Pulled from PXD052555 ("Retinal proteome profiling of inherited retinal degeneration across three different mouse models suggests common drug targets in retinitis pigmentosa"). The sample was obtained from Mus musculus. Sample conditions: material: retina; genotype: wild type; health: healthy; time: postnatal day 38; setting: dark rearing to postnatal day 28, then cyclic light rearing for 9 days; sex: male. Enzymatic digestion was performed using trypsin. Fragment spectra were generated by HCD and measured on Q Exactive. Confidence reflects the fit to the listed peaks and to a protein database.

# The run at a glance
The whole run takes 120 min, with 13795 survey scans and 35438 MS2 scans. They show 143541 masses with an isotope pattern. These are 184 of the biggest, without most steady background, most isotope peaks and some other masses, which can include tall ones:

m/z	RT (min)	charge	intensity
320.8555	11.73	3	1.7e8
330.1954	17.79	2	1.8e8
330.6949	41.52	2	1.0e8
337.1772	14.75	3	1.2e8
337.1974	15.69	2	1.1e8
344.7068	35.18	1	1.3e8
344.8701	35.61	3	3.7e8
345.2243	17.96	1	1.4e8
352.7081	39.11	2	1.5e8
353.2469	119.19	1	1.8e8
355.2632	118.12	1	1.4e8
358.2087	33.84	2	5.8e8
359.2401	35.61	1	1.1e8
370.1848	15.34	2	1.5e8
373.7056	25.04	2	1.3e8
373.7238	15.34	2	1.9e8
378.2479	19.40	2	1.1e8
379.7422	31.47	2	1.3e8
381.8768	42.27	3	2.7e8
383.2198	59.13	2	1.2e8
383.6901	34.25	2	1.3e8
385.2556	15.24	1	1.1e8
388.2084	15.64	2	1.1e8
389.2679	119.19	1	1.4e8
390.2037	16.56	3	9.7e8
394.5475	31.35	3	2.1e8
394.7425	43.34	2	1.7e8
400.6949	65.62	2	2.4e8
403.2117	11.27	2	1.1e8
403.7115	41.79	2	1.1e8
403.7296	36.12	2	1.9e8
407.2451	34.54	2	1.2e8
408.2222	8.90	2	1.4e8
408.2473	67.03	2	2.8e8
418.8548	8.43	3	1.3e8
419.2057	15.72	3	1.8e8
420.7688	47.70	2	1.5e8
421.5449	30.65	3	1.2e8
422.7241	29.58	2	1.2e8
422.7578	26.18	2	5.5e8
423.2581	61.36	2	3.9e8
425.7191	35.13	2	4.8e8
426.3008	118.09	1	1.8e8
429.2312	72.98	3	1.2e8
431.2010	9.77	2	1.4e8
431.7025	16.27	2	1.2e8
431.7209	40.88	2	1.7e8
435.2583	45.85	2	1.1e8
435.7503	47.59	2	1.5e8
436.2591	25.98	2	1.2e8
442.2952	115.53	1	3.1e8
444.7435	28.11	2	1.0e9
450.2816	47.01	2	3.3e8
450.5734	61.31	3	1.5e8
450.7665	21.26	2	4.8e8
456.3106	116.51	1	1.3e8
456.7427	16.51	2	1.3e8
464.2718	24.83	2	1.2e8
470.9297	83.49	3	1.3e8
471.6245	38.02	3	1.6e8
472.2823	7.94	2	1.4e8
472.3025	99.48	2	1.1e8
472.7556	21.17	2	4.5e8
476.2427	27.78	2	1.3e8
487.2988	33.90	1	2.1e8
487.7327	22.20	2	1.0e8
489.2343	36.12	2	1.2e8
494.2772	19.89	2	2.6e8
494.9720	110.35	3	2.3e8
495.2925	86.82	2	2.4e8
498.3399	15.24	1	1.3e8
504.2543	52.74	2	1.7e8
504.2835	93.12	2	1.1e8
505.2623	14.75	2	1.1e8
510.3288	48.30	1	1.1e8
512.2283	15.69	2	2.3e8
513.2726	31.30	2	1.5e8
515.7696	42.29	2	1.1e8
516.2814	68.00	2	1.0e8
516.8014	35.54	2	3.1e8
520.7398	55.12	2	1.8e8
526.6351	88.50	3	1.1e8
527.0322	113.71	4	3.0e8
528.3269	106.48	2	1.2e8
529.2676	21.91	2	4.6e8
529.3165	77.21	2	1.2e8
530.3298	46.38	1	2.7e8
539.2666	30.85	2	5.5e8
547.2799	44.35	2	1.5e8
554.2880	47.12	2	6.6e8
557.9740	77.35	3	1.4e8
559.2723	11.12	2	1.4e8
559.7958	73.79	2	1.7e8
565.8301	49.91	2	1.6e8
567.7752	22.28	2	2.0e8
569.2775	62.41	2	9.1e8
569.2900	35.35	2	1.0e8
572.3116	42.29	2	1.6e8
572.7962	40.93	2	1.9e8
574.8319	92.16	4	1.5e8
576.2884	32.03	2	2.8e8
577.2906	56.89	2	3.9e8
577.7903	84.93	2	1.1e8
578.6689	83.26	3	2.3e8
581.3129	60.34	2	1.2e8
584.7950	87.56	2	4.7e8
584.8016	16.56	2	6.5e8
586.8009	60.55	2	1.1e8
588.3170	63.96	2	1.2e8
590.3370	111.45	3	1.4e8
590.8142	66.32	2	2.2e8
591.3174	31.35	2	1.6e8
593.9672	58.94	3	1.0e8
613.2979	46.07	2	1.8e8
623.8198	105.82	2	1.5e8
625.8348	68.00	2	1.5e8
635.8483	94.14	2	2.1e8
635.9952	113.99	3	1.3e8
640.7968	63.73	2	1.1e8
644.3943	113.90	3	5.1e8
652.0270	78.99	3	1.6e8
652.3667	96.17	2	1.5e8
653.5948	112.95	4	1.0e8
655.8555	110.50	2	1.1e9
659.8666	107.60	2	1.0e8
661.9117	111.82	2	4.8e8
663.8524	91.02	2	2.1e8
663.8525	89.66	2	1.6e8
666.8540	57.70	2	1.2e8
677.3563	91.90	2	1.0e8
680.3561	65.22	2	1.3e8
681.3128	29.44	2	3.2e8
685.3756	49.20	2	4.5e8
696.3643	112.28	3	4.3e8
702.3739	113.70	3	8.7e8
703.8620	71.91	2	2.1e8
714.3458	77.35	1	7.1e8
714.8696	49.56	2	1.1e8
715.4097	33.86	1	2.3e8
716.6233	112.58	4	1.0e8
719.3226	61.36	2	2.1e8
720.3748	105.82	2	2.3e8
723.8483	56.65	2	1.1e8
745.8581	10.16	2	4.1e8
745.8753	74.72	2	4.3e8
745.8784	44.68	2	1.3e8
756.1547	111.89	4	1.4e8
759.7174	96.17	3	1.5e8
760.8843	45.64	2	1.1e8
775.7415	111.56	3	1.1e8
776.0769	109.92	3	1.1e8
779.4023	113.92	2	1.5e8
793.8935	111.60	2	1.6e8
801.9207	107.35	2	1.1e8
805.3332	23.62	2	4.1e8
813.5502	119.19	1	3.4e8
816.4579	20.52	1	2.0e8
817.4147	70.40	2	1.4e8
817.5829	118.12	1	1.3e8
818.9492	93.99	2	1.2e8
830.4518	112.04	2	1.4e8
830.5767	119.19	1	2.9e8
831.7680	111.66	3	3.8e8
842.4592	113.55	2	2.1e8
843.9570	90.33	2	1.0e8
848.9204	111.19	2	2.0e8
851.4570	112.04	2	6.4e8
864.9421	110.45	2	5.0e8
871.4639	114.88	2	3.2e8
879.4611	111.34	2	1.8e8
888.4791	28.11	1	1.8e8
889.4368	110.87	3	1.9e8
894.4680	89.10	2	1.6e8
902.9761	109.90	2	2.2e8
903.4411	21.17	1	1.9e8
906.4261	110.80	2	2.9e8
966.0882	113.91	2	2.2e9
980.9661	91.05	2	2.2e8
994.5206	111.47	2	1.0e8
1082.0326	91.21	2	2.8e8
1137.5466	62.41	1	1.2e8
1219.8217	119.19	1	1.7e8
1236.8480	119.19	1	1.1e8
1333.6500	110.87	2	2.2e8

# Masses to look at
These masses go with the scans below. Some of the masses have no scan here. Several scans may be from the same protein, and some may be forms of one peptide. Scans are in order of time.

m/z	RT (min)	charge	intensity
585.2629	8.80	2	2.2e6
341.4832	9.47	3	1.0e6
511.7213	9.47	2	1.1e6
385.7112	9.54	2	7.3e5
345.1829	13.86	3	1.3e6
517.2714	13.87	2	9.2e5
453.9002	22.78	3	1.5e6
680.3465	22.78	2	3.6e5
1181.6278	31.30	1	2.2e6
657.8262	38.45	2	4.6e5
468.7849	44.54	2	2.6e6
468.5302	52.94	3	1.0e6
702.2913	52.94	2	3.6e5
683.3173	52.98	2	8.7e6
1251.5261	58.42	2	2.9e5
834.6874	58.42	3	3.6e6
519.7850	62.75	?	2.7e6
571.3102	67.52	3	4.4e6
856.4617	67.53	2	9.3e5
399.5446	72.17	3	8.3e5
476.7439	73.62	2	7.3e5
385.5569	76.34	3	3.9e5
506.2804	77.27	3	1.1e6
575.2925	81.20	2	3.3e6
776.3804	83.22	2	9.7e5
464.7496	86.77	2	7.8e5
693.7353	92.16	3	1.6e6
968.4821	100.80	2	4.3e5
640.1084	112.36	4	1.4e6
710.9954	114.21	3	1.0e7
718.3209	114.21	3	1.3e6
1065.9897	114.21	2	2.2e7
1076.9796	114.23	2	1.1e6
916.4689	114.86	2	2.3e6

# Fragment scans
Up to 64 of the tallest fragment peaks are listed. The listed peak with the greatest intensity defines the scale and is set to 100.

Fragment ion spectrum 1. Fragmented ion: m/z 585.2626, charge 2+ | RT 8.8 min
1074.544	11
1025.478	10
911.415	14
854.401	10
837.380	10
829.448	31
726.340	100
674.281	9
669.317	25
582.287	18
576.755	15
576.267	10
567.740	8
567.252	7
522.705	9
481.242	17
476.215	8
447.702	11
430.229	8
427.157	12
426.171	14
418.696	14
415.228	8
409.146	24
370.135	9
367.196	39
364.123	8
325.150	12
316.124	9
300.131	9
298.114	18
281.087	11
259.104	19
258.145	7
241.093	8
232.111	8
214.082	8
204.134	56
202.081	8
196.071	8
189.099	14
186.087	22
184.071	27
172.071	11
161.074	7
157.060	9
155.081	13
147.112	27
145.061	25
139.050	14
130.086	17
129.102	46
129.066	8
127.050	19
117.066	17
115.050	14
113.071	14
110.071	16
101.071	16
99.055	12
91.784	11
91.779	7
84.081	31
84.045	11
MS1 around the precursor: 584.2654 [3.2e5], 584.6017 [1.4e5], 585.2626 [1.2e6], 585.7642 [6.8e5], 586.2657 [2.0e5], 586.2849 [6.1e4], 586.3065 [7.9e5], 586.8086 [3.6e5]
Matches:
#1 GSGGGQGSTNYGK | 99%
From: Heterogeneous nuclear ribonucleoprotein A/B (Hnrnpab, Q99020)
Explained peaks:
m/z 147.112: y1 +K
m/z 204.134: y2 +G
m/z 367.196: y3 +Y
m/z 481.242: y4 +N
m/z 582.287: y5 +T
m/z 669.317: y6 +S
m/z 726.340: y7 +G
m/z 854.401: y8 +Q
m/z 911.415: y9 +G
m/z 145.061: b2 +GS
m/z 202.081: b3 +G
m/z 259.104: b4 +G
m/z 316.124: b5 +G
m/z 129.102: y1-H2O
m/z 130.086: y1-NH3
m/z 837.380: y8-NH3
m/z 418.696: y8-H2O^2
m/z 447.702: y9-NH3^2
m/z 476.215: y10-NH3^2
m/z 127.050: b2-H2O
m/z 184.071: b3-H2O
m/z 241.093: b4-H2O
m/z 298.114: b5-H2O
m/z 426.171: b6-H2O
m/z 427.157: b6-NH3
m/z 117.066: a2
m/z 576.755: precursor-NH3^2
m/z 115.050: int GG
m/z 172.071: int GGG
m/z 186.087: int GQ
m/z 300.131: int GGGQ
m/z 84.045: Imm-Q-NH3
m/z 84.081: Imm-K-NH3
m/z 101.071: Imm-Q

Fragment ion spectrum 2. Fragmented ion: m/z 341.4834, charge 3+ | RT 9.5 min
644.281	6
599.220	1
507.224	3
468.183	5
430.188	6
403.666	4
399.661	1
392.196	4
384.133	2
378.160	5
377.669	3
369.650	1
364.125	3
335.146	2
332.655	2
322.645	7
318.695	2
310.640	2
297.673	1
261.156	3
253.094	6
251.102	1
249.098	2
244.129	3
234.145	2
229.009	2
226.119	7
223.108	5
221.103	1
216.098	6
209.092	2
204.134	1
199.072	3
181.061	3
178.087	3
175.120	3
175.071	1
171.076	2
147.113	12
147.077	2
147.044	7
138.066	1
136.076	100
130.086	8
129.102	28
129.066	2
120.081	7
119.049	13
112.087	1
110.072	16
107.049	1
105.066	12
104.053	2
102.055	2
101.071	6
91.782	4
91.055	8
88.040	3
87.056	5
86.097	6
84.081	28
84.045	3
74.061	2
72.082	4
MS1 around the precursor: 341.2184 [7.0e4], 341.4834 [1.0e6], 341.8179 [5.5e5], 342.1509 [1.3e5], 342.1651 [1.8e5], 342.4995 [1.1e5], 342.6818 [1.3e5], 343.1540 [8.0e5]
Matches:
#1 YSQHDMNK | 99%
From: Annexin A1 (Anxa1, P10107)
Explained peaks:
m/z 147.113: y1 +K
m/z 74.061: y1^2
m/z 261.156: y2 +N
m/z 392.196: y3 +M
m/z 507.224: y4 +D
m/z 644.281: y5 +H
m/z 322.645: y5^2
m/z 430.188: y7^2 +SQ
m/z 251.102: b2 +YS
m/z 129.102: y1-H2O
m/z 130.086: y1-NH3
m/z 244.129: y2-NH3
m/z 377.669: y6-H2O^2
m/z 378.160: y6-NH3^2
m/z 223.108: a2
m/z 216.098: int SQ
m/z 253.094: int HD
m/z 384.133: int HDM
m/z 468.183: int SQHD
m/z 84.045: Imm-Q-NH3
m/z 84.081: Imm-K-NH3
m/z 87.056: Imm-N
m/z 88.040: Imm-D
m/z 101.071: Imm-Q
m/z 104.053: Imm-M
m/z 110.072: Imm-H
m/z 136.076: Imm-Y

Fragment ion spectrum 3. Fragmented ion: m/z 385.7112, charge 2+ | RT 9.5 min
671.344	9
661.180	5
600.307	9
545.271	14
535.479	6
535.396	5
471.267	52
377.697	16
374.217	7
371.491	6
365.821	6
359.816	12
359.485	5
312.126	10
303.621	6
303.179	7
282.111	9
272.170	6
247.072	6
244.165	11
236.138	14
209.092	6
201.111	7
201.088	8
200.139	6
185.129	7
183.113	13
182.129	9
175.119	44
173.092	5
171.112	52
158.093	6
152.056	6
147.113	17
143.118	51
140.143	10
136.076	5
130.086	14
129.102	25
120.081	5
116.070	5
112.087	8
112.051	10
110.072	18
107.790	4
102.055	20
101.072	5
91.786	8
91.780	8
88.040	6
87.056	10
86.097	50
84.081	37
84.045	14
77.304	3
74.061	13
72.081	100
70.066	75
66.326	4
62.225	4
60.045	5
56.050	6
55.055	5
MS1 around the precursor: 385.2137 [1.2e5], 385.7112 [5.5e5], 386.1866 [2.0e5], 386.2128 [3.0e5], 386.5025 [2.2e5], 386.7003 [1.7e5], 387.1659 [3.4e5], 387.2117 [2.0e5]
Matches:
#1 VAEPAQR | 99%
From: Copine-6 (Cpne6, Q9Z140)
Explained peaks:
m/z 175.119: y1 +R
m/z 303.179: y2 +Q
m/z 374.217: y3 +A
m/z 471.267: y4 +P
m/z 236.138: y4^2
m/z 600.307: y5 +E
m/z 671.344: y6 +A
m/z 171.112: b2 +VA
m/z 158.093: y1-NH3
m/z 143.118: a2
m/z 173.092: int AE-CO
m/z 201.088: int AE
m/z 70.066: Imm-P
m/z 72.081: Imm-V
m/z 84.045: Imm-E-H2O
m/z 101.072: Imm-Q
m/z 102.055: Imm-E
m/z 112.087: Imm-R-NH3

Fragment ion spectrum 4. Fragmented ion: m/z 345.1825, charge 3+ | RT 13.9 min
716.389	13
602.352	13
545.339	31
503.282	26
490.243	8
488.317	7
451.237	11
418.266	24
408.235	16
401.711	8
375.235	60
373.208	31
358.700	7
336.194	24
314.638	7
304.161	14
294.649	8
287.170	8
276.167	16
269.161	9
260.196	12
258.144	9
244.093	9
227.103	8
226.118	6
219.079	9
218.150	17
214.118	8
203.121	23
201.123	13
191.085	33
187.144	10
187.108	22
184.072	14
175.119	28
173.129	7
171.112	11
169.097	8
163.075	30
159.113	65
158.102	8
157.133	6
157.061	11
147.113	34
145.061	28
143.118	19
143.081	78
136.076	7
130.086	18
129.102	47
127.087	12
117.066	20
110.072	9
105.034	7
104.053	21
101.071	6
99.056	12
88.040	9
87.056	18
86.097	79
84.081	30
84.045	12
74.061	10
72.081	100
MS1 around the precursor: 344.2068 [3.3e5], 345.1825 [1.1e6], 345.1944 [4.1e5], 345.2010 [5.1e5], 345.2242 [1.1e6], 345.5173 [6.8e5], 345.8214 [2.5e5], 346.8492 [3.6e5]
Matches:
#1 SMVNTKPEK | 99%
From: Hsp90 co-chaperone Cdc37 (Cdc37, Q61081)
Explained peaks:
m/z 147.113: y1 +K
m/z 74.061: y1^2
m/z 373.208: y3 +PE
m/z 187.108: y3^2
m/z 602.352: y5 +TK
m/z 716.389: y6 +N
m/z 358.700: y6^2
m/z 408.235: y7^2 +V
m/z 219.079: b2 +SM
m/z 129.102: y1-H2O
m/z 130.086: y1-NH3
m/z 258.144: y2-H2O
m/z 191.085: a2
m/z 72.081: Imm-V
m/z 84.045: Imm-E-H2O
m/z 84.081: Imm-K-NH3
m/z 87.056: Imm-N
m/z 104.053: Imm-M

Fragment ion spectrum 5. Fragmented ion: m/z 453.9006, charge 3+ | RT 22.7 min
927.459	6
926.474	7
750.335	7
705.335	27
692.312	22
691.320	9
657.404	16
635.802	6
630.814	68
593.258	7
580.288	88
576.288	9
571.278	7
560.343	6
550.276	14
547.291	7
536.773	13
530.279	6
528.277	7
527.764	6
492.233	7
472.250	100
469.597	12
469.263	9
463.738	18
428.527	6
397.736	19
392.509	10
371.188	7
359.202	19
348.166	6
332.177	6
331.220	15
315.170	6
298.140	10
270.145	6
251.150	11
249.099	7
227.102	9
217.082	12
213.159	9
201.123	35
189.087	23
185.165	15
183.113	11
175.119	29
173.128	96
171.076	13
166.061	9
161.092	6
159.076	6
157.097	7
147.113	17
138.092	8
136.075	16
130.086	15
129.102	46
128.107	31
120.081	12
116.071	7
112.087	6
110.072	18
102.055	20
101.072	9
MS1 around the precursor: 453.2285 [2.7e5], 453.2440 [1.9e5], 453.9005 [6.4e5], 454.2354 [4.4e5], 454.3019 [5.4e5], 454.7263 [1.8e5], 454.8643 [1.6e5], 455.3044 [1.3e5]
Matches:
#1 VTSEPEAVSERR | 99%
From: Microtubule-associated protein 2 (Map2, P20357)
Explained peaks:
m/z 175.119: y1 +R
m/z 331.220: y2 +R
m/z 547.291: y4 +SE
m/z 359.202: y6^2 +AV
m/z 472.250: y8^2 +PE
m/z 536.773: y9^2 +E
m/z 580.288: y10^2 +S
m/z 630.814: y11^2 +T
m/z 201.123: b2 +VT
m/z 315.170: y5-NH3^2
m/z 926.474: y8-NH3
m/z 463.738: y8-NH3^2
m/z 527.764: y9-H2O^2
m/z 571.278: y10-H2O^2
m/z 183.113: b2-H2O
m/z 270.145: b3-H2O
m/z 173.128: a2
m/z 161.092: int TS-CO
m/z 171.076: int TS-H2O
m/z 189.087: int TS
m/z 217.082: int SE
m/z 227.102: int EP
m/z 298.140: int PEA
m/z 102.055: Imm-E
m/z 112.087: Imm-R-NH3

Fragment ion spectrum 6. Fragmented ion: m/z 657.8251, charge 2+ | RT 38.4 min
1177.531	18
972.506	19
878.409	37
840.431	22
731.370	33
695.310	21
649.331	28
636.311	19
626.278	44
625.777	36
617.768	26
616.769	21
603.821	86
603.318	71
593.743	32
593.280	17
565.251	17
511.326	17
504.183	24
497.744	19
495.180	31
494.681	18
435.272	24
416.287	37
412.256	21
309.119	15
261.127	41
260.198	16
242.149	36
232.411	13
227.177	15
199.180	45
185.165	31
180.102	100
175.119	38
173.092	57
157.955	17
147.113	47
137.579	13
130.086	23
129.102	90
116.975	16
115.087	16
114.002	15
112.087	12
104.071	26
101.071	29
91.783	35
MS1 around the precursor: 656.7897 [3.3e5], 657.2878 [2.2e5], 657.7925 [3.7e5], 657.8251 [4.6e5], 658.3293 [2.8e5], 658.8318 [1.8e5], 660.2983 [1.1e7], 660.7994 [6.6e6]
Matches: unknown

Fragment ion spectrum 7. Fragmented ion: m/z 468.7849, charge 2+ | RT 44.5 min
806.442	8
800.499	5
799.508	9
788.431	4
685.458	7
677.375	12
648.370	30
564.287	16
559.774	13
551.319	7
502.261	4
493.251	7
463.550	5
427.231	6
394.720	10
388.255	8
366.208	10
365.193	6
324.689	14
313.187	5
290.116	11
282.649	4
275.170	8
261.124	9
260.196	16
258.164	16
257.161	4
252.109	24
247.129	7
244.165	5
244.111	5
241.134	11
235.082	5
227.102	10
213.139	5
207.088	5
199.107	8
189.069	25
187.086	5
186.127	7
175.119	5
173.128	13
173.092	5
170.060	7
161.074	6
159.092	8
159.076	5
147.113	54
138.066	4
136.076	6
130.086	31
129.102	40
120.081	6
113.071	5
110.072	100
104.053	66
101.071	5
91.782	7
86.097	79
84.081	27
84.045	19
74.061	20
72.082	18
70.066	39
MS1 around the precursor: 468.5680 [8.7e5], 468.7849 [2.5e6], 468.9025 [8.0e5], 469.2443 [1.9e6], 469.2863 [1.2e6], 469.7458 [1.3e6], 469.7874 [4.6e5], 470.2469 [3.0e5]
Matches:
#1 HNIQALLK | 99%
From: cAMP-dependent protein kinase type I-alpha regulatory subunit (Prkar1a, Q9DBC7)
Explained peaks:
m/z 147.113: y1 +K
m/z 260.196: y2 +L
m/z 685.458: y6
m/z 799.508: y7 +N
m/z 252.109: b2 +HN
m/z 365.193: b3 +I
m/z 493.251: b4 +Q
m/z 247.129: b4^2
m/z 564.287: b5 +A
m/z 282.649: b5^2
m/z 677.375: b6 +L
m/z 129.102: y1-H2O
m/z 130.086: y1-NH3
m/z 235.082: b2-NH3
m/z 313.187: int IQA
m/z 427.231: int NIQA
m/z 84.045: Imm-Q-NH3
m/z 84.081: Imm-K-NH3
m/z 86.097: Imm-L/I
m/z 101.071: Imm-Q
m/z 110.072: Imm-H
Further peaks fit a co-eluting peptide: MGTPYLQK (2+), giving b2 189.069, y2 275.170, b3 290.116, y3 388.255, y4 551.319, y5 648.370, y7 806.442

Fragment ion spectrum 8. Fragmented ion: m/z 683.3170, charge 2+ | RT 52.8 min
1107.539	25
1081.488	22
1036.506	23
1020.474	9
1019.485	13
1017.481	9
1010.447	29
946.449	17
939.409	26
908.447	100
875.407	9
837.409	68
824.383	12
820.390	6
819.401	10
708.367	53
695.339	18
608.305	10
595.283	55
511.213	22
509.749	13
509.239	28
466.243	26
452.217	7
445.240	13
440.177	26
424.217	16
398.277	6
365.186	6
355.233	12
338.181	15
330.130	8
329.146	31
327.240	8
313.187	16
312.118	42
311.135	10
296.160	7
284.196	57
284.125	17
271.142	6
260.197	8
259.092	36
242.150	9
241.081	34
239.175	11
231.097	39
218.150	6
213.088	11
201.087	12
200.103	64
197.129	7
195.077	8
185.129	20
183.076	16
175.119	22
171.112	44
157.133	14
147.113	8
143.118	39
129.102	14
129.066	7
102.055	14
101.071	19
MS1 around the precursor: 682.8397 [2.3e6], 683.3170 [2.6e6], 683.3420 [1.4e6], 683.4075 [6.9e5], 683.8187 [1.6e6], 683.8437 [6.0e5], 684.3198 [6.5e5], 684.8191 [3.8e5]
Matches:
#1 EEAQAEIEQYR | 99%
From: V-type proton ATPase subunit G 1 (Atp6v1g1, Q9CR51)
Explained peaks:
m/z 175.119: y1 +R
m/z 338.181: y2 +Y
m/z 466.243: y3 +Q
m/z 595.283: y4 +E
m/z 708.367: y5 +I
m/z 837.409: y6 +E
m/z 908.447: y7 +A
m/z 1036.506: y8 +Q
m/z 1107.539: y9 +A
m/z 259.092: b2 +EE
m/z 330.130: b3 +A
m/z 819.401: y6-H2O
m/z 820.390: y6-NH3
m/z 1019.485: y8-NH3
m/z 509.749: y8-H2O^2
m/z 241.081: b2-H2O
m/z 312.118: b3-H2O
m/z 440.177: b4-H2O
m/z 511.213: b5-H2O
m/z 1010.447: b9-H2O
m/z 102.055: a1
m/z 231.097: a2
m/z 183.076: int EA-H2O
m/z 200.103: int AQ
m/z 201.087: int EA
m/z 271.142: int AQA
m/z 311.135: int EAQ-H2O
m/z 329.146: int EAQ
m/z 101.071: Imm-Q
Further peaks fit a co-eluting peptide: GILAADESVGSM[+15.9949]AK (2+), giving y1 147.113, b2 171.112, y2 218.150, b3 284.196, b4 355.233, y3 365.186, y4 452.217, y5 509.239, y6 608.305, y7 695.339, y8 824.383, y9 939.409, y11 1081.488

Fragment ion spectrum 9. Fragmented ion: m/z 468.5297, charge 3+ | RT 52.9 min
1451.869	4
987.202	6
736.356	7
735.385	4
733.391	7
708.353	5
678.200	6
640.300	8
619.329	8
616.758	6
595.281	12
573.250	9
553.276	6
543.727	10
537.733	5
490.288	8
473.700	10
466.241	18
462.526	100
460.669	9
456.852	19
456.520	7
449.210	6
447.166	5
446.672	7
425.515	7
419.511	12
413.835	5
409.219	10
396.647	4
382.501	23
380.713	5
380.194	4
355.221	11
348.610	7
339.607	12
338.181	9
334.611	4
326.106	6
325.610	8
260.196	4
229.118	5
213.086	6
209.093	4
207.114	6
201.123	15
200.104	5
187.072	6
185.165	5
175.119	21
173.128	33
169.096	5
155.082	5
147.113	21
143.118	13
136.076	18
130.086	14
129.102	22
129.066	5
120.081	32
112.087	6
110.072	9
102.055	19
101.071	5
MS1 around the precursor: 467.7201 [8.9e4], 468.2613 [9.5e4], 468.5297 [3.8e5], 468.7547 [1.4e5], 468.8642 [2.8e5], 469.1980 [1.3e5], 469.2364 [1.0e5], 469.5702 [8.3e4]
Relative to scan 8, this peptide measures about 37.95 Da heavier. Recurring here: scan 8's y1, y2, y3, y4 and y5.
Matches:
#1 EEAQAEIEQYR, carrying a calcium ion in place of two protons (+37.947 Da) at an undetermined site | 90%
From: V-type proton ATPase subunit G 1 (Atp6v1g1, Q9CR51)
Explained peaks:
m/z 175.119: y1 +R
m/z 338.181: y2 +Y
m/z 466.241: y3 +Q
m/z 595.281: y4 +E
m/z 708.353: y5 +I
m/z 473.700: y7^2 +AE[+37.9469]
m/z 537.733: y8^2 +Q
m/z 573.250: y9^2 +A
m/z 382.501: y9^3
m/z 425.515: y10^3 +E
m/z 449.210: y3-NH3
m/z 678.200: b6-H2O
m/z 102.055: a1
m/z 462.526: precursor-H2O^3
m/z 101.071: Imm-Q
m/z 112.087: Imm-R-NH3
m/z 136.076: Imm-Y

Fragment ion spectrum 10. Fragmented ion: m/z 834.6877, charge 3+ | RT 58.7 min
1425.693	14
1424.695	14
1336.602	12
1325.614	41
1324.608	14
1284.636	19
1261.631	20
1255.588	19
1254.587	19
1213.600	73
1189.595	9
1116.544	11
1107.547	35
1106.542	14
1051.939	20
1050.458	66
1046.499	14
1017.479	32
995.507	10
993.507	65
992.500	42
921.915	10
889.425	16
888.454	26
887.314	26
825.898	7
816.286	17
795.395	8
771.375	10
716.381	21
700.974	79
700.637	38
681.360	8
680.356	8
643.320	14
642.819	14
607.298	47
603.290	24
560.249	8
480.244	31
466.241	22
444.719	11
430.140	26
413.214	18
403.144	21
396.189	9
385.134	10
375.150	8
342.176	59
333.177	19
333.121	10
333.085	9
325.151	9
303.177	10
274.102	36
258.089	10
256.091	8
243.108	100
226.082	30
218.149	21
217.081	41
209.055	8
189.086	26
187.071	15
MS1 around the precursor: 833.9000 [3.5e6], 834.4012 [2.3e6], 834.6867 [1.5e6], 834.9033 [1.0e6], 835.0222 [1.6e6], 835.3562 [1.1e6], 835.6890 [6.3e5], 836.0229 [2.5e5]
Matches:
#1 SEGEPC[+57.0215]GDEGAEAPVEGDIHYQR | 99%
From: Vesicular inhibitory amino acid transporter (Slc32a1, O35633)
Explained peaks:
m/z 303.177: y2 +QR
m/z 466.241: y3 +Y
m/z 603.290: y4 +H
m/z 716.381: y5 +I
m/z 444.719: y7^2 +GD
m/z 1017.479: y8 +E
m/z 1116.544: y9 +V
m/z 1213.600: y10 +P
m/z 607.298: y10^2
m/z 1284.636: y11 +A
m/z 642.819: y11^2
m/z 771.375: y14^2 +GAE
m/z 921.915: y17^2 +GDE
m/z 1050.458: y19^2 +PC[+57.0215]
m/z 217.081: b2 +SE
m/z 274.102: b3 +G
m/z 403.144: b4 +E
m/z 256.091: b3-H2O
m/z 385.134: b4-H2O
m/z 189.086: a2
m/z 375.150: a4
m/z 333.085: int C[+57.0215]GD
m/z 430.140: int PC[+57.0215]GD
m/z 643.320: y11^2+i

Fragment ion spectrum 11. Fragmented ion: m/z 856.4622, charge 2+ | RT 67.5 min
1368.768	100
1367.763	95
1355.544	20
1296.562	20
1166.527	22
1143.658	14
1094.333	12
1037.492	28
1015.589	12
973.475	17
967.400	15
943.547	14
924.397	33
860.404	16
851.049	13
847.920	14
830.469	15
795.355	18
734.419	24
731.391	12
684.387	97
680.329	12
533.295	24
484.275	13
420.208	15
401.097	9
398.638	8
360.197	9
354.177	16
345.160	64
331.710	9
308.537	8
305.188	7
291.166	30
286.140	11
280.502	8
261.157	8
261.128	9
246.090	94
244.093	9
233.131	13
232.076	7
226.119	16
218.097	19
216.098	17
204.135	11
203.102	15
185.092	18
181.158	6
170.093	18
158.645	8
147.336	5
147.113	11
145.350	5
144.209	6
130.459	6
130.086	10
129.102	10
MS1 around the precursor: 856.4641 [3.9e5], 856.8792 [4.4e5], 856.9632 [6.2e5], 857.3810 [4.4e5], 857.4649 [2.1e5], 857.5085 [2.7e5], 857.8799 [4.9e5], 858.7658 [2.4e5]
Matches:
#1 NMVPQQALVIREGEK | 90%
From: Sodium/potassium-transporting ATPase subunit alpha-3 (Atp1a3, Q6PIC6) (or a close relative)
Explained peaks:
m/z 147.113: y1 +K
m/z 731.391: y6
m/z 830.469: y7 +V
m/z 943.547: y8 +L
m/z 1367.763: y12
m/z 684.387: y12^2
m/z 246.090: b2 +NM
m/z 345.160: b3 +V
m/z 129.102: y1-H2O
m/z 130.086: y1-NH3
m/z 680.329: b6-H2O
m/z 218.097: a2
m/z 354.177: int PQQ
m/z 1368.768: y12+i
Further peaks fit a co-eluting peptide: TTTNEELEDM[+15.9949]LESGK (2+), giving b2 203.102, y2 204.135, y3 291.166, y4 420.208, y5 533.295, y7 795.355, y8 924.397, y10 1166.527

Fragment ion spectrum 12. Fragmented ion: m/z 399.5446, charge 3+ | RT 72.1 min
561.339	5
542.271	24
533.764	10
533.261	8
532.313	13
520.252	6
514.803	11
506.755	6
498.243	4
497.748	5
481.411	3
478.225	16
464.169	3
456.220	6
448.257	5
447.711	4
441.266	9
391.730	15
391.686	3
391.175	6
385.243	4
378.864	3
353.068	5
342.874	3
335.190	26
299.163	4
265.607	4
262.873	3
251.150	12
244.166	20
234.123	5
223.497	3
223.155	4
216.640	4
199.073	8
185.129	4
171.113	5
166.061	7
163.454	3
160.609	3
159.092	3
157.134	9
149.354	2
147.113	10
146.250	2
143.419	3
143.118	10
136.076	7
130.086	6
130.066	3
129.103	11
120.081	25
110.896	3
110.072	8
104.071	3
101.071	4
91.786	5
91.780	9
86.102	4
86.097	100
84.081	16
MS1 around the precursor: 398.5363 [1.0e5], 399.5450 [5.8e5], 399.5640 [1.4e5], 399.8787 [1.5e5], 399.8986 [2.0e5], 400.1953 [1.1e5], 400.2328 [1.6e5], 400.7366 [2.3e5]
Matches: no confident match

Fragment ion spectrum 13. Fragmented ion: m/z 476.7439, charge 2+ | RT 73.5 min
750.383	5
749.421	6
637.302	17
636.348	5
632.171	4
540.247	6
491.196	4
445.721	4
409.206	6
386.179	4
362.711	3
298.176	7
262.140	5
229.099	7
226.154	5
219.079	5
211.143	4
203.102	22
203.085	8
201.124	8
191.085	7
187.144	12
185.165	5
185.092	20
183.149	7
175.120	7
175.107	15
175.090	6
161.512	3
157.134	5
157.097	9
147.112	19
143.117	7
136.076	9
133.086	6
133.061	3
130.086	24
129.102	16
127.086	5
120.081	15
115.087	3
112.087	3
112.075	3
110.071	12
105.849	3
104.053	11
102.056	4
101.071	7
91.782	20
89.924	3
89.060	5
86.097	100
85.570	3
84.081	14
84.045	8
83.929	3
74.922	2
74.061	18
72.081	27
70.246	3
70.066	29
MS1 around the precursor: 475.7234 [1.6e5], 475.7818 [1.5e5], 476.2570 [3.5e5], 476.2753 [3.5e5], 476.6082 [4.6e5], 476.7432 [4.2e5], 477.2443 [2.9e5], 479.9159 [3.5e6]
Matches:
#1 TTLPMFDK | 99%
From: Branched-chain-amino-acid aminotransferase, cytosolic (Bcat1, P24288)
Explained peaks:
m/z 147.112: y1 +K
m/z 262.140: y2 +D
m/z 409.206: y3 +F
m/z 540.247: y4 +M
m/z 637.302: y5 +P
m/z 750.383: y6 +L
m/z 203.102: b2 +TT
m/z 129.102: y1-H2O
m/z 130.086: y1-NH3
m/z 185.092: b2-H2O
m/z 298.176: b3-H2O
m/z 74.061: a1
m/z 175.107: a2
m/z 183.149: int LP-CO
m/z 211.143: int LP
m/z 229.099: int PM
m/z 491.196: int PMFD
m/z 70.066: Imm-P
m/z 84.081: Imm-K-NH3
m/z 86.097: Imm-L/I
m/z 104.053: Imm-M
m/z 120.081: Imm-F

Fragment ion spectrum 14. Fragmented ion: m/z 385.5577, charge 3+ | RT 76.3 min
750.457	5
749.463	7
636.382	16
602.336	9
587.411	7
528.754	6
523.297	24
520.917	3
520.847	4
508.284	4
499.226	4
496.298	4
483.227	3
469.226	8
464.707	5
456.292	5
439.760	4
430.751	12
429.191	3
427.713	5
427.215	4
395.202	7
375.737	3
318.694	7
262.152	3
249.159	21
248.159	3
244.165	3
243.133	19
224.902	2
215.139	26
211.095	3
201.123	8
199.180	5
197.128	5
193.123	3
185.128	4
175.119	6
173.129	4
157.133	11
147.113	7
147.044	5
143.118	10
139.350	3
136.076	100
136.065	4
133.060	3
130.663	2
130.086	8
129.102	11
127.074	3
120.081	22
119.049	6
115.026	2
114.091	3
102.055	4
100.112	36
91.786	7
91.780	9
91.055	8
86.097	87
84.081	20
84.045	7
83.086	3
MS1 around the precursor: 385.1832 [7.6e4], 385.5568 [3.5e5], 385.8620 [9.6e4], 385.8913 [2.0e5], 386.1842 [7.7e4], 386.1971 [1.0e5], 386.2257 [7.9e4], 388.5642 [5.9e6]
Matches:
#1 YLELLGYRK | 99%
From: Protein transport protein Sec31A (Sec31a, Q3UPL0)
Explained peaks:
m/z 147.113: y1 +K
m/z 523.297: y4 +GYR
m/z 262.152: y4^2
m/z 636.382: y5 +L
m/z 318.694: y5^2
m/z 749.463: y6 +L
m/z 439.760: y7^2 +E
m/z 496.298: y8^2 +L
m/z 129.102: y1-H2O
m/z 130.086: y1-NH3
m/z 430.751: y7-H2O^2
m/z 249.159: a2
m/z 215.139: int LE-CO
m/z 243.133: int LE
m/z 84.045: Imm-E-H2O
m/z 84.081: Imm-K-NH3
m/z 86.097: Imm-L/I
m/z 102.055: Imm-E
m/z 136.076: Imm-Y

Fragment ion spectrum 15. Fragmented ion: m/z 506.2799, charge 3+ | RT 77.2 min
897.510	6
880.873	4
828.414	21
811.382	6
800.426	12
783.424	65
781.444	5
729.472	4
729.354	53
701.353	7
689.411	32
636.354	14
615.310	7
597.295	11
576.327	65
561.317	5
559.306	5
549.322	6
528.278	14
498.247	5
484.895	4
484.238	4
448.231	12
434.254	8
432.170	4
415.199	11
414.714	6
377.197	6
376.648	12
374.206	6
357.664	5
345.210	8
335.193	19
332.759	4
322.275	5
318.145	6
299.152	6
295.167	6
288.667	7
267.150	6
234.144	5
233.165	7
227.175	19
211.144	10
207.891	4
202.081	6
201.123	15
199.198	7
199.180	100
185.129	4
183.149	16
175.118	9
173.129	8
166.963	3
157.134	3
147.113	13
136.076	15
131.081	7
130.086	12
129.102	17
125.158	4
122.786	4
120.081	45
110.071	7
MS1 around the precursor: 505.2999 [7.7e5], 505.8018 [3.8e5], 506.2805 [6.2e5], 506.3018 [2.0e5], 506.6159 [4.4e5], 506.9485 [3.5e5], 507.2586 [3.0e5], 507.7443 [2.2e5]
Matches:
#1 REELSNVLAAMRK | 99%
From: Large ribosomal subunit protein eL36 (Rpl36, P47964)
Explained peaks:
m/z 147.113: y1 +K
m/z 434.254: y3 +MR
m/z 576.327: y5 +AA
m/z 288.667: y5^2
m/z 689.411: y6 +L
m/z 345.210: y6^2
m/z 528.278: b4
m/z 615.310: b5 +S
m/z 729.354: b6 +N
m/z 828.414: b7 +V
m/z 414.714: b7^2
m/z 129.102: y1-H2O
m/z 130.086: y1-NH3
m/z 559.306: y5-NH3
m/z 597.295: b5-H2O
m/z 299.152: b5-H2O^2
m/z 701.353: a6
m/z 800.426: a7
Further peaks fit a co-eluting peptide: LIFSTITSK (2+), giving b2 227.175, y2 234.144, y3 335.193, y5 549.322, y6 636.354, y7 783.424

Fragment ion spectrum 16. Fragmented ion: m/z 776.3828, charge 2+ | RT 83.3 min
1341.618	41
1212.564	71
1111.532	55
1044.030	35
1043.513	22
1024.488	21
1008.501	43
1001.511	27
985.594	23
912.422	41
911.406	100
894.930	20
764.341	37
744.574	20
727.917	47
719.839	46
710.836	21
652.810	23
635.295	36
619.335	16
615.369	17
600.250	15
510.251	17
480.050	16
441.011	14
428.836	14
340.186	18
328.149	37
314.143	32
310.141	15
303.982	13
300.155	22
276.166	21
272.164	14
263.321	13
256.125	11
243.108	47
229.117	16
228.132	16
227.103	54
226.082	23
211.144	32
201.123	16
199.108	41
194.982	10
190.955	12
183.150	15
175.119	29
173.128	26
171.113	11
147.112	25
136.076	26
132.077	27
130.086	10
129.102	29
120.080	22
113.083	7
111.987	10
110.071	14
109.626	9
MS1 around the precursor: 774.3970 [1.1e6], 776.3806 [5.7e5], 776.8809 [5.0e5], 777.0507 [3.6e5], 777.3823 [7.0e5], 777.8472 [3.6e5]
Matches:
#1 LPETSLFETEETR | 99%
From: Lysine--tRNA ligase (Kars1, Q99MN1)
Explained peaks:
m/z 175.119: y1 +R
m/z 276.166: y2 +T
m/z 635.295: y5 +TEE
m/z 764.341: y6 +E
m/z 911.406: y7 +F
m/z 1024.488: y8 +L
m/z 1111.532: y9 +S
m/z 1212.564: y10 +T
m/z 1341.618: y11 +E
m/z 719.839: y12^2 +P
m/z 211.144: b2 +LP
m/z 340.186: b3 +E
m/z 710.836: y12-H2O^2
m/z 510.251: b5-H2O
m/z 183.150: a2
m/z 310.141: int PET-H2O
m/z 328.149: int PET
m/z 120.080: Imm-F

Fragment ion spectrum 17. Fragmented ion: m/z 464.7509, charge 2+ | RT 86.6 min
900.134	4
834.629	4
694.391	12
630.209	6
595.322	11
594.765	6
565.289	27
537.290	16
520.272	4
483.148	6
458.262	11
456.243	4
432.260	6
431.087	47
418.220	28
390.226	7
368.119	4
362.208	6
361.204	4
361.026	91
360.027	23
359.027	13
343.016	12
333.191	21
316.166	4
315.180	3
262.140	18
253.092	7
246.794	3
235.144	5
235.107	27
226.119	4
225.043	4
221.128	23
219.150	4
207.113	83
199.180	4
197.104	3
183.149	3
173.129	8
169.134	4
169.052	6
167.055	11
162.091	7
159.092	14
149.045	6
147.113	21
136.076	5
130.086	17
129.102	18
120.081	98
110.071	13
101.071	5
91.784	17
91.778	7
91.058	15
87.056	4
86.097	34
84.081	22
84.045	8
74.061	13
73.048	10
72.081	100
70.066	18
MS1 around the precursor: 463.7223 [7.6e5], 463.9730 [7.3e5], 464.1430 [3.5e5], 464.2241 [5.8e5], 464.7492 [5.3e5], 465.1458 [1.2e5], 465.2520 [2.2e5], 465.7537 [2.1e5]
Matches:
#1 SFVYVWK | 99%
From: Melanocyte protein PMEL (Pmel, Q60696)
Explained peaks:
m/z 147.113: y1 +K
m/z 333.191: y2 +W
m/z 432.260: y3 +V
m/z 595.322: y4 +Y
m/z 694.391: y5 +V
m/z 235.107: b2 +SF
m/z 129.102: y1-H2O
m/z 130.086: y1-NH3
m/z 315.180: y2-H2O
m/z 316.166: b3-H2O
m/z 207.113: a2
m/z 362.208: int VYV
m/z 72.081: Imm-V
m/z 84.081: Imm-K-NH3
m/z 120.081: Imm-F
m/z 136.076: Imm-Y
m/z 159.092: Imm-W

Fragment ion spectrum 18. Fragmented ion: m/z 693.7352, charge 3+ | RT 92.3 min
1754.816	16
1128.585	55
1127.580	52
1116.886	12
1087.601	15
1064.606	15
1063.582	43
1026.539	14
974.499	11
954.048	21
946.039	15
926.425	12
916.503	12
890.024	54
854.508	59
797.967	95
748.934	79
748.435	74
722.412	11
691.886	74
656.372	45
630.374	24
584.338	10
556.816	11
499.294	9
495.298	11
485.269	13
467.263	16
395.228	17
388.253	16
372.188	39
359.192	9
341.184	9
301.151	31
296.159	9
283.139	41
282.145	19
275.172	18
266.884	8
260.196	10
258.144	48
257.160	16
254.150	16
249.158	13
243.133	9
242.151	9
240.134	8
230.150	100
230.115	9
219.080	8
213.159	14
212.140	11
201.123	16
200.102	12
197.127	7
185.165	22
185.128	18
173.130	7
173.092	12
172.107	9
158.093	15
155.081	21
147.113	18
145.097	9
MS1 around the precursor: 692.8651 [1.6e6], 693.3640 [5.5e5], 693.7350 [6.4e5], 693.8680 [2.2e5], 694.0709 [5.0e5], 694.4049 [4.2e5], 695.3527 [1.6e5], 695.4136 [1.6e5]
Matches:
#1 ATQALVLAPTRELAQQIQK | 99%
From: Eukaryotic initiation factor 4A-I (Eif4a1, P60843)
Explained peaks:
m/z 147.113: y1 +K
m/z 275.172: y2 +Q
m/z 388.253: y3 +I
m/z 656.372: y11^2
m/z 691.886: y12^2 +A
m/z 748.435: y13^2 +L
m/z 797.967: y14^2 +V
m/z 854.508: y15^2 +L
m/z 890.024: y16^2 +A
m/z 954.048: y17^2 +Q
m/z 173.092: b2 +AT
m/z 301.151: b3 +Q
m/z 372.188: b4 +A
m/z 485.269: b5 +L
m/z 584.338: b6 +V
m/z 257.160: y2-H2O
m/z 258.144: y2-NH3
m/z 499.294: y4-NH3
m/z 155.081: b2-H2O
m/z 283.139: b3-H2O
m/z 467.263: b5-H2O
m/z 145.097: a2
m/z 172.107: int QA-CO
m/z 185.128: int AL
m/z 185.165: int LV-CO
m/z 200.102: int QA
m/z 213.159: int LV
m/z 230.115: int TQ
m/z 242.151: int QI
m/z 243.133: int EL
m/z 748.934: y13^2+i

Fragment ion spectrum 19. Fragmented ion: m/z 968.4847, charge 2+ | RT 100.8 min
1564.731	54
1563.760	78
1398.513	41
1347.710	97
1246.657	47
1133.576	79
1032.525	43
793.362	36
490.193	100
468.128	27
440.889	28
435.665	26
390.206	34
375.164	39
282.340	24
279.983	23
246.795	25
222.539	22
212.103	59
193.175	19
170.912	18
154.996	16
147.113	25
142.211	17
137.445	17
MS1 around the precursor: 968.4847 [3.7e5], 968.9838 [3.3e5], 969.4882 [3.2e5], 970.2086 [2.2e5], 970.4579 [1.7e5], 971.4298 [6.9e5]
Matches:
#1 PNYDVTLTNAC[+57.0215]IALSQR | 99%
From: Leukotriene A-4 hydrolase (Lta4h, P24527)
Explained peaks:
m/z 390.206: y3 +SQR
m/z 1032.525: y9
m/z 1133.576: y10 +T
m/z 1246.657: y11 +L
m/z 1347.710: y12 +T
m/z 212.103: b2 +PN
m/z 375.164: b3 +Y
m/z 490.193: b4 +D

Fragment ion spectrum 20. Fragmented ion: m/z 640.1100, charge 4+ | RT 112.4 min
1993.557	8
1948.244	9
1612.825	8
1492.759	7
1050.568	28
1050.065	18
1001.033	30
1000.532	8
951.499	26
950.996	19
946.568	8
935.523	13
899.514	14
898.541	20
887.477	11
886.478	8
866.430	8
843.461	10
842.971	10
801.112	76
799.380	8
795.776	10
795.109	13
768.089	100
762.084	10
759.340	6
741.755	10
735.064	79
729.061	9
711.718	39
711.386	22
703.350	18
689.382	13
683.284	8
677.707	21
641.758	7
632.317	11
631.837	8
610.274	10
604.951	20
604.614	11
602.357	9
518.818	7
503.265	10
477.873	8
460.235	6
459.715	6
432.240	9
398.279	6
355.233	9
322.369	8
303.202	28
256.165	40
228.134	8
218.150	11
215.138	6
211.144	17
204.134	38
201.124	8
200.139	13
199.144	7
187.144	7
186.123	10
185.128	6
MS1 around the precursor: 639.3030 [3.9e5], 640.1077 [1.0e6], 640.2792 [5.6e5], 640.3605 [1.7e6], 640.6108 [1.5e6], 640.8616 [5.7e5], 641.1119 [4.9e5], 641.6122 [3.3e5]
Matches:
#1 GVVVATGDRTVMGRIATLASGLEVGK | 90%
From: Sodium/potassium-transporting ATPase subunit alpha-3 (Atp1a3, Q6PIC6)
Explained peaks:
m/z 204.134: y2 +GK
m/z 303.202: y3 +V
m/z 432.240: y4 +E
m/z 689.382: y7 +SGL
m/z 677.707: y20^3
m/z 711.386: y21^3 +T
m/z 735.064: y22^3 +A
m/z 768.089: y23^3 +V
m/z 801.112: y24^3 +V
m/z 256.165: b3 +GVV
m/z 355.233: b4 +V
m/z 186.123: y2-H2O
m/z 843.461: y17-NH3^2
m/z 185.128: int IA
m/z 187.144: int TL-CO
m/z 199.144: int VV
m/z 201.124: int TV
m/z 215.138: int TL
m/z 711.718: y21^3+i

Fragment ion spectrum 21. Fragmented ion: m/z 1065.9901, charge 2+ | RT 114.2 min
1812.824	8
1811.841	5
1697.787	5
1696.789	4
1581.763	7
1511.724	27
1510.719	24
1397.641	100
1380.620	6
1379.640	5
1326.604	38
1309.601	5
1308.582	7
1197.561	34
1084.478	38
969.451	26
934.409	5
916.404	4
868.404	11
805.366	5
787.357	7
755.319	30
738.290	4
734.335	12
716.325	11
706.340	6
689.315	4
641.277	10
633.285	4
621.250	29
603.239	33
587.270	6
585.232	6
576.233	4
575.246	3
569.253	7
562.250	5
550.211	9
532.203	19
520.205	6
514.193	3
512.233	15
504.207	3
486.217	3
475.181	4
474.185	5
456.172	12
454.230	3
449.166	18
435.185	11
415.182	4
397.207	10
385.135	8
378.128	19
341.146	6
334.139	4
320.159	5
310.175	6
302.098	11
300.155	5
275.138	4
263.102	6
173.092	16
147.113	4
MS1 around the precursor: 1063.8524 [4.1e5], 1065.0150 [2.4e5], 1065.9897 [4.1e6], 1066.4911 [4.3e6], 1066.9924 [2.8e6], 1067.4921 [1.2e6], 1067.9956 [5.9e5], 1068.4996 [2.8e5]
Matches:
#1 TAFDDAIAELDTLNEDSYK | 99%
From: 14-3-3 protein gamma (Ywhag, P61982)
Explained peaks:
m/z 147.113: y1 +K
m/z 310.175: y2 +Y
m/z 397.207: y3 +S
m/z 512.233: y4 +D
m/z 641.277: y5 +E
m/z 755.319: y6 +N
m/z 868.404: y7 +L
m/z 969.451: y8 +T
m/z 1084.478: y9 +D
m/z 1197.561: y10 +L
m/z 1326.604: y11 +E
m/z 1397.641: y12 +A
m/z 1510.719: y13 +I
m/z 1581.763: y14 +A
m/z 1696.789: y15 +D
m/z 173.092: b2 +TA
m/z 320.159: b3 +F
m/z 435.185: b4 +D
m/z 550.211: b5 +D
m/z 621.250: b6 +A
m/z 734.335: b7 +I
m/z 805.366: b8 +A
m/z 934.409: b9 +E
m/z 738.290: y6-NH3
m/z 1308.582: y11-H2O
m/z 1379.640: y12-H2O
m/z 1380.620: y12-NH3
m/z 532.203: b5-H2O
m/z 603.239: b6-H2O
m/z 716.325: b7-H2O
m/z 787.357: b8-H2O
m/z 916.404: b9-H2O
m/z 706.340: a7
m/z 263.102: int FD
m/z 300.155: int DAI
m/z 302.098: int DDA
m/z 334.139: int AFD
m/z 378.128: int FDD
m/z 415.182: int DDAI
m/z 449.166: int AFDD
m/z 1511.724: y13+i
m/z 1697.787: y15+i

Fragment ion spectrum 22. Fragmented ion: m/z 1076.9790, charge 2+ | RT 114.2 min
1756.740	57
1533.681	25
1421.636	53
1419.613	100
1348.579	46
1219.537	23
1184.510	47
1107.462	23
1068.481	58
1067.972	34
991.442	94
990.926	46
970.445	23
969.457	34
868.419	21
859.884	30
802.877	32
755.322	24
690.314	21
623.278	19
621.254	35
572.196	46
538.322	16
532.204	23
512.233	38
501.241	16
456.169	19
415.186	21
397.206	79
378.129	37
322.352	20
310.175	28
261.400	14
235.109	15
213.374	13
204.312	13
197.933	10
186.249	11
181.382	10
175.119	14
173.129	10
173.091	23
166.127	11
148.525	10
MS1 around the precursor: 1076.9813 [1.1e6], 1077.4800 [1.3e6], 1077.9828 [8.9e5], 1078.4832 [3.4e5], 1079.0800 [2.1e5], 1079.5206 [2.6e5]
Compared with scan 21, the neutral mass is about 21.98 Da heavier. The peaks in common include that scan's b2, b6, y2, y3, y4, y6 and y8. Shifted by that mass: that scan's y10 to 1219.537, y11 to 1348.579, y12 to 1419.613.
Matches:
#1 TAFDDAIAELDTLNEDSYK plus a sodium ion in place of a proton (+21.982 Da), site not determined | 90%
From: 14-3-3 protein gamma (Ywhag, P61982)
Explained peaks:
m/z 310.175: y2 +YK
m/z 397.206: y3 +S
m/z 512.233: y4 +D
m/z 755.322: y6 +NE
m/z 969.457: y8 +TL
m/z 1219.537: y10 +LD[+21.9819]
m/z 1348.579: y11 +E
m/z 1419.613: y12 +A
m/z 859.884: y15^2 +DAI
m/z 990.926: y17^2 +FD
m/z 173.091: b2 +TA
m/z 621.254: b6
m/z 1184.510: b11
m/z 1756.740: b16
m/z 532.204: b5-H2O
m/z 1067.972: precursor-H2O^2
m/z 378.129: int FDD
m/z 1068.481: precursor-H2O^2+i

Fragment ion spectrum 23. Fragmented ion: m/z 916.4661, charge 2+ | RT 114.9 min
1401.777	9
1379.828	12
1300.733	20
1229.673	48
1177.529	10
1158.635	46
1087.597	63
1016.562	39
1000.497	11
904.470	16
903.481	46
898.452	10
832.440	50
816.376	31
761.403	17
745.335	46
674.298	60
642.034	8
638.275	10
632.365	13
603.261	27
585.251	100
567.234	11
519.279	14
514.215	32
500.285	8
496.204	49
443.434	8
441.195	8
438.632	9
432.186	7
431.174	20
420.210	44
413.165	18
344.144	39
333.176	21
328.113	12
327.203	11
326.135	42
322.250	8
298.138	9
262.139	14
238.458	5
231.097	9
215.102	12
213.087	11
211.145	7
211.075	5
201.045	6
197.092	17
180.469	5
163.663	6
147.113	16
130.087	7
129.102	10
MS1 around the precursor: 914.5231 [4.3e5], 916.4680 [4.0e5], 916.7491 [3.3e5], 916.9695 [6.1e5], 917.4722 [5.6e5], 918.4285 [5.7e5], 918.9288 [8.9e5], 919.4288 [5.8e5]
Matches:
#1 [+42.0106]-ATESTAAAAIAAELVSADK | 99%
From: Nuclear autoantigenic sperm protein (Nasp, Q99MD9)
Explained peaks:
m/z 147.113: y1 +K
m/z 262.139: y2 +D
m/z 333.176: y3 +A
m/z 420.210: y4 +S
m/z 519.279: y5 +V
m/z 632.365: y6 +L
m/z 761.403: y7 +E
m/z 832.440: y8 +A
m/z 903.481: y9 +A
m/z 1016.562: y10 +I
m/z 1087.597: y11 +A
m/z 1158.635: y12 +A
m/z 1229.673: y13 +A
m/z 215.102: b2 +[+42.0106]-AT
m/z 344.144: b3 +E
m/z 431.174: b4 +S
m/z 603.261: b6 +TA
m/z 674.298: b7 +A
m/z 745.335: b8 +A
m/z 816.376: b9 +A
m/z 1000.497: b11 +IA
m/z 129.102: y1-H2O
m/z 130.087: y1-NH3
m/z 197.092: b2-H2O
m/z 326.135: b3-H2O
m/z 413.165: b4-H2O
m/z 514.215: b5-H2O
m/z 585.251: b6-H2O
m/z 213.087: int TE-H2O
m/z 231.097: int TE
m/z 327.203: int AAAI

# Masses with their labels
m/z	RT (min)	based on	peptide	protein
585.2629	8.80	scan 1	GSGGGQGSTNYGK	Hnrnpab
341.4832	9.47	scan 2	YSQHDMNK	Anxa1
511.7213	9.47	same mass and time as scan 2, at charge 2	YSQHDMNK	Anxa1
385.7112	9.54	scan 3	VAEPAQR	Cpne6
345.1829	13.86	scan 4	SMVNTKPEK	Cdc37
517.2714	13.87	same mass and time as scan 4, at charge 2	SMVNTKPEK	Cdc37
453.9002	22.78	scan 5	VTSEPEAVSERR	Map2
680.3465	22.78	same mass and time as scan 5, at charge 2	VTSEPEAVSERR	Map2
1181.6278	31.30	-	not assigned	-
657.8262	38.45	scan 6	not assigned	-
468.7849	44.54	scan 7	HNIQALLK	Prkar1a
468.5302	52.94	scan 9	EEAQAEIEQYR with a calcium ion in place of two protons (+37.947 Da) (unlocalised)	Atp6v1g1
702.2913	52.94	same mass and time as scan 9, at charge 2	EEAQAEIEQYR plus a calcium ion in place of two protons (+37.947 Da), site not determined	Atp6v1g1
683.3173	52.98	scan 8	EEAQAEIEQYR	Atp6v1g1
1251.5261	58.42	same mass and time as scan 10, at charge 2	SEGEPC[+57.0215]GDEGAEAPVEGDIHYQR	Slc32a1
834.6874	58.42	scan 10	SEGEPC[+57.0215]GDEGAEAPVEGDIHYQR	Slc32a1
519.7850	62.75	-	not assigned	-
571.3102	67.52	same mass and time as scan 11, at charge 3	NMVPQQALVIREGEK	Atp1a3 (or a close relative)
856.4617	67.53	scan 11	NMVPQQALVIREGEK	Atp1a3 (or a close relative)
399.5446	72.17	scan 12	not assigned	-
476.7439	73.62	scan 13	TTLPMFDK	Bcat1
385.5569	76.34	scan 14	YLELLGYRK	Sec31a
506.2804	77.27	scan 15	REELSNVLAAMRK	Rpl36
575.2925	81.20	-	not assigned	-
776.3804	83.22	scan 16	LPETSLFETEETR	Kars1
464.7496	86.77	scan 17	SFVYVWK	Pmel
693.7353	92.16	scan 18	ATQALVLAPTRELAQQIQK	Eif4a1
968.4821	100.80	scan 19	PNYDVTLTNAC[+57.0215]IALSQR	Lta4h
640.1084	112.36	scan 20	GVVVATGDRTVMGRIATLASGLEVGK	Atp1a3
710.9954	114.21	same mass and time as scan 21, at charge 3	TAFDDAIAELDTLNEDSYK	Ywhag
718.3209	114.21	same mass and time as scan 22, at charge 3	TAFDDAIAELDTLNEDSYK, carrying a sodium ion in place of a proton (+21.982 Da) at an undetermined site	Ywhag
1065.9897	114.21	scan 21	TAFDDAIAELDTLNEDSYK	Ywhag
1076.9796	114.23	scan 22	TAFDDAIAELDTLNEDSYK and a sodium ion in place of a proton (+21.982 Da), position not fixed by the fragments	Ywhag
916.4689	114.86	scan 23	[+42.0106]-ATESTAAAAIAAELVSADK	Nasp

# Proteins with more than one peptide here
- Scans 11 and 20: 2 peptides of Sodium/potassium-transporting ATPase subunit alpha-3 (Atp1a3, Q6PIC6). These scans cover residues 153-167 and 246-271 of its 1013 residues. 1 of the peptides could also come from a close relative.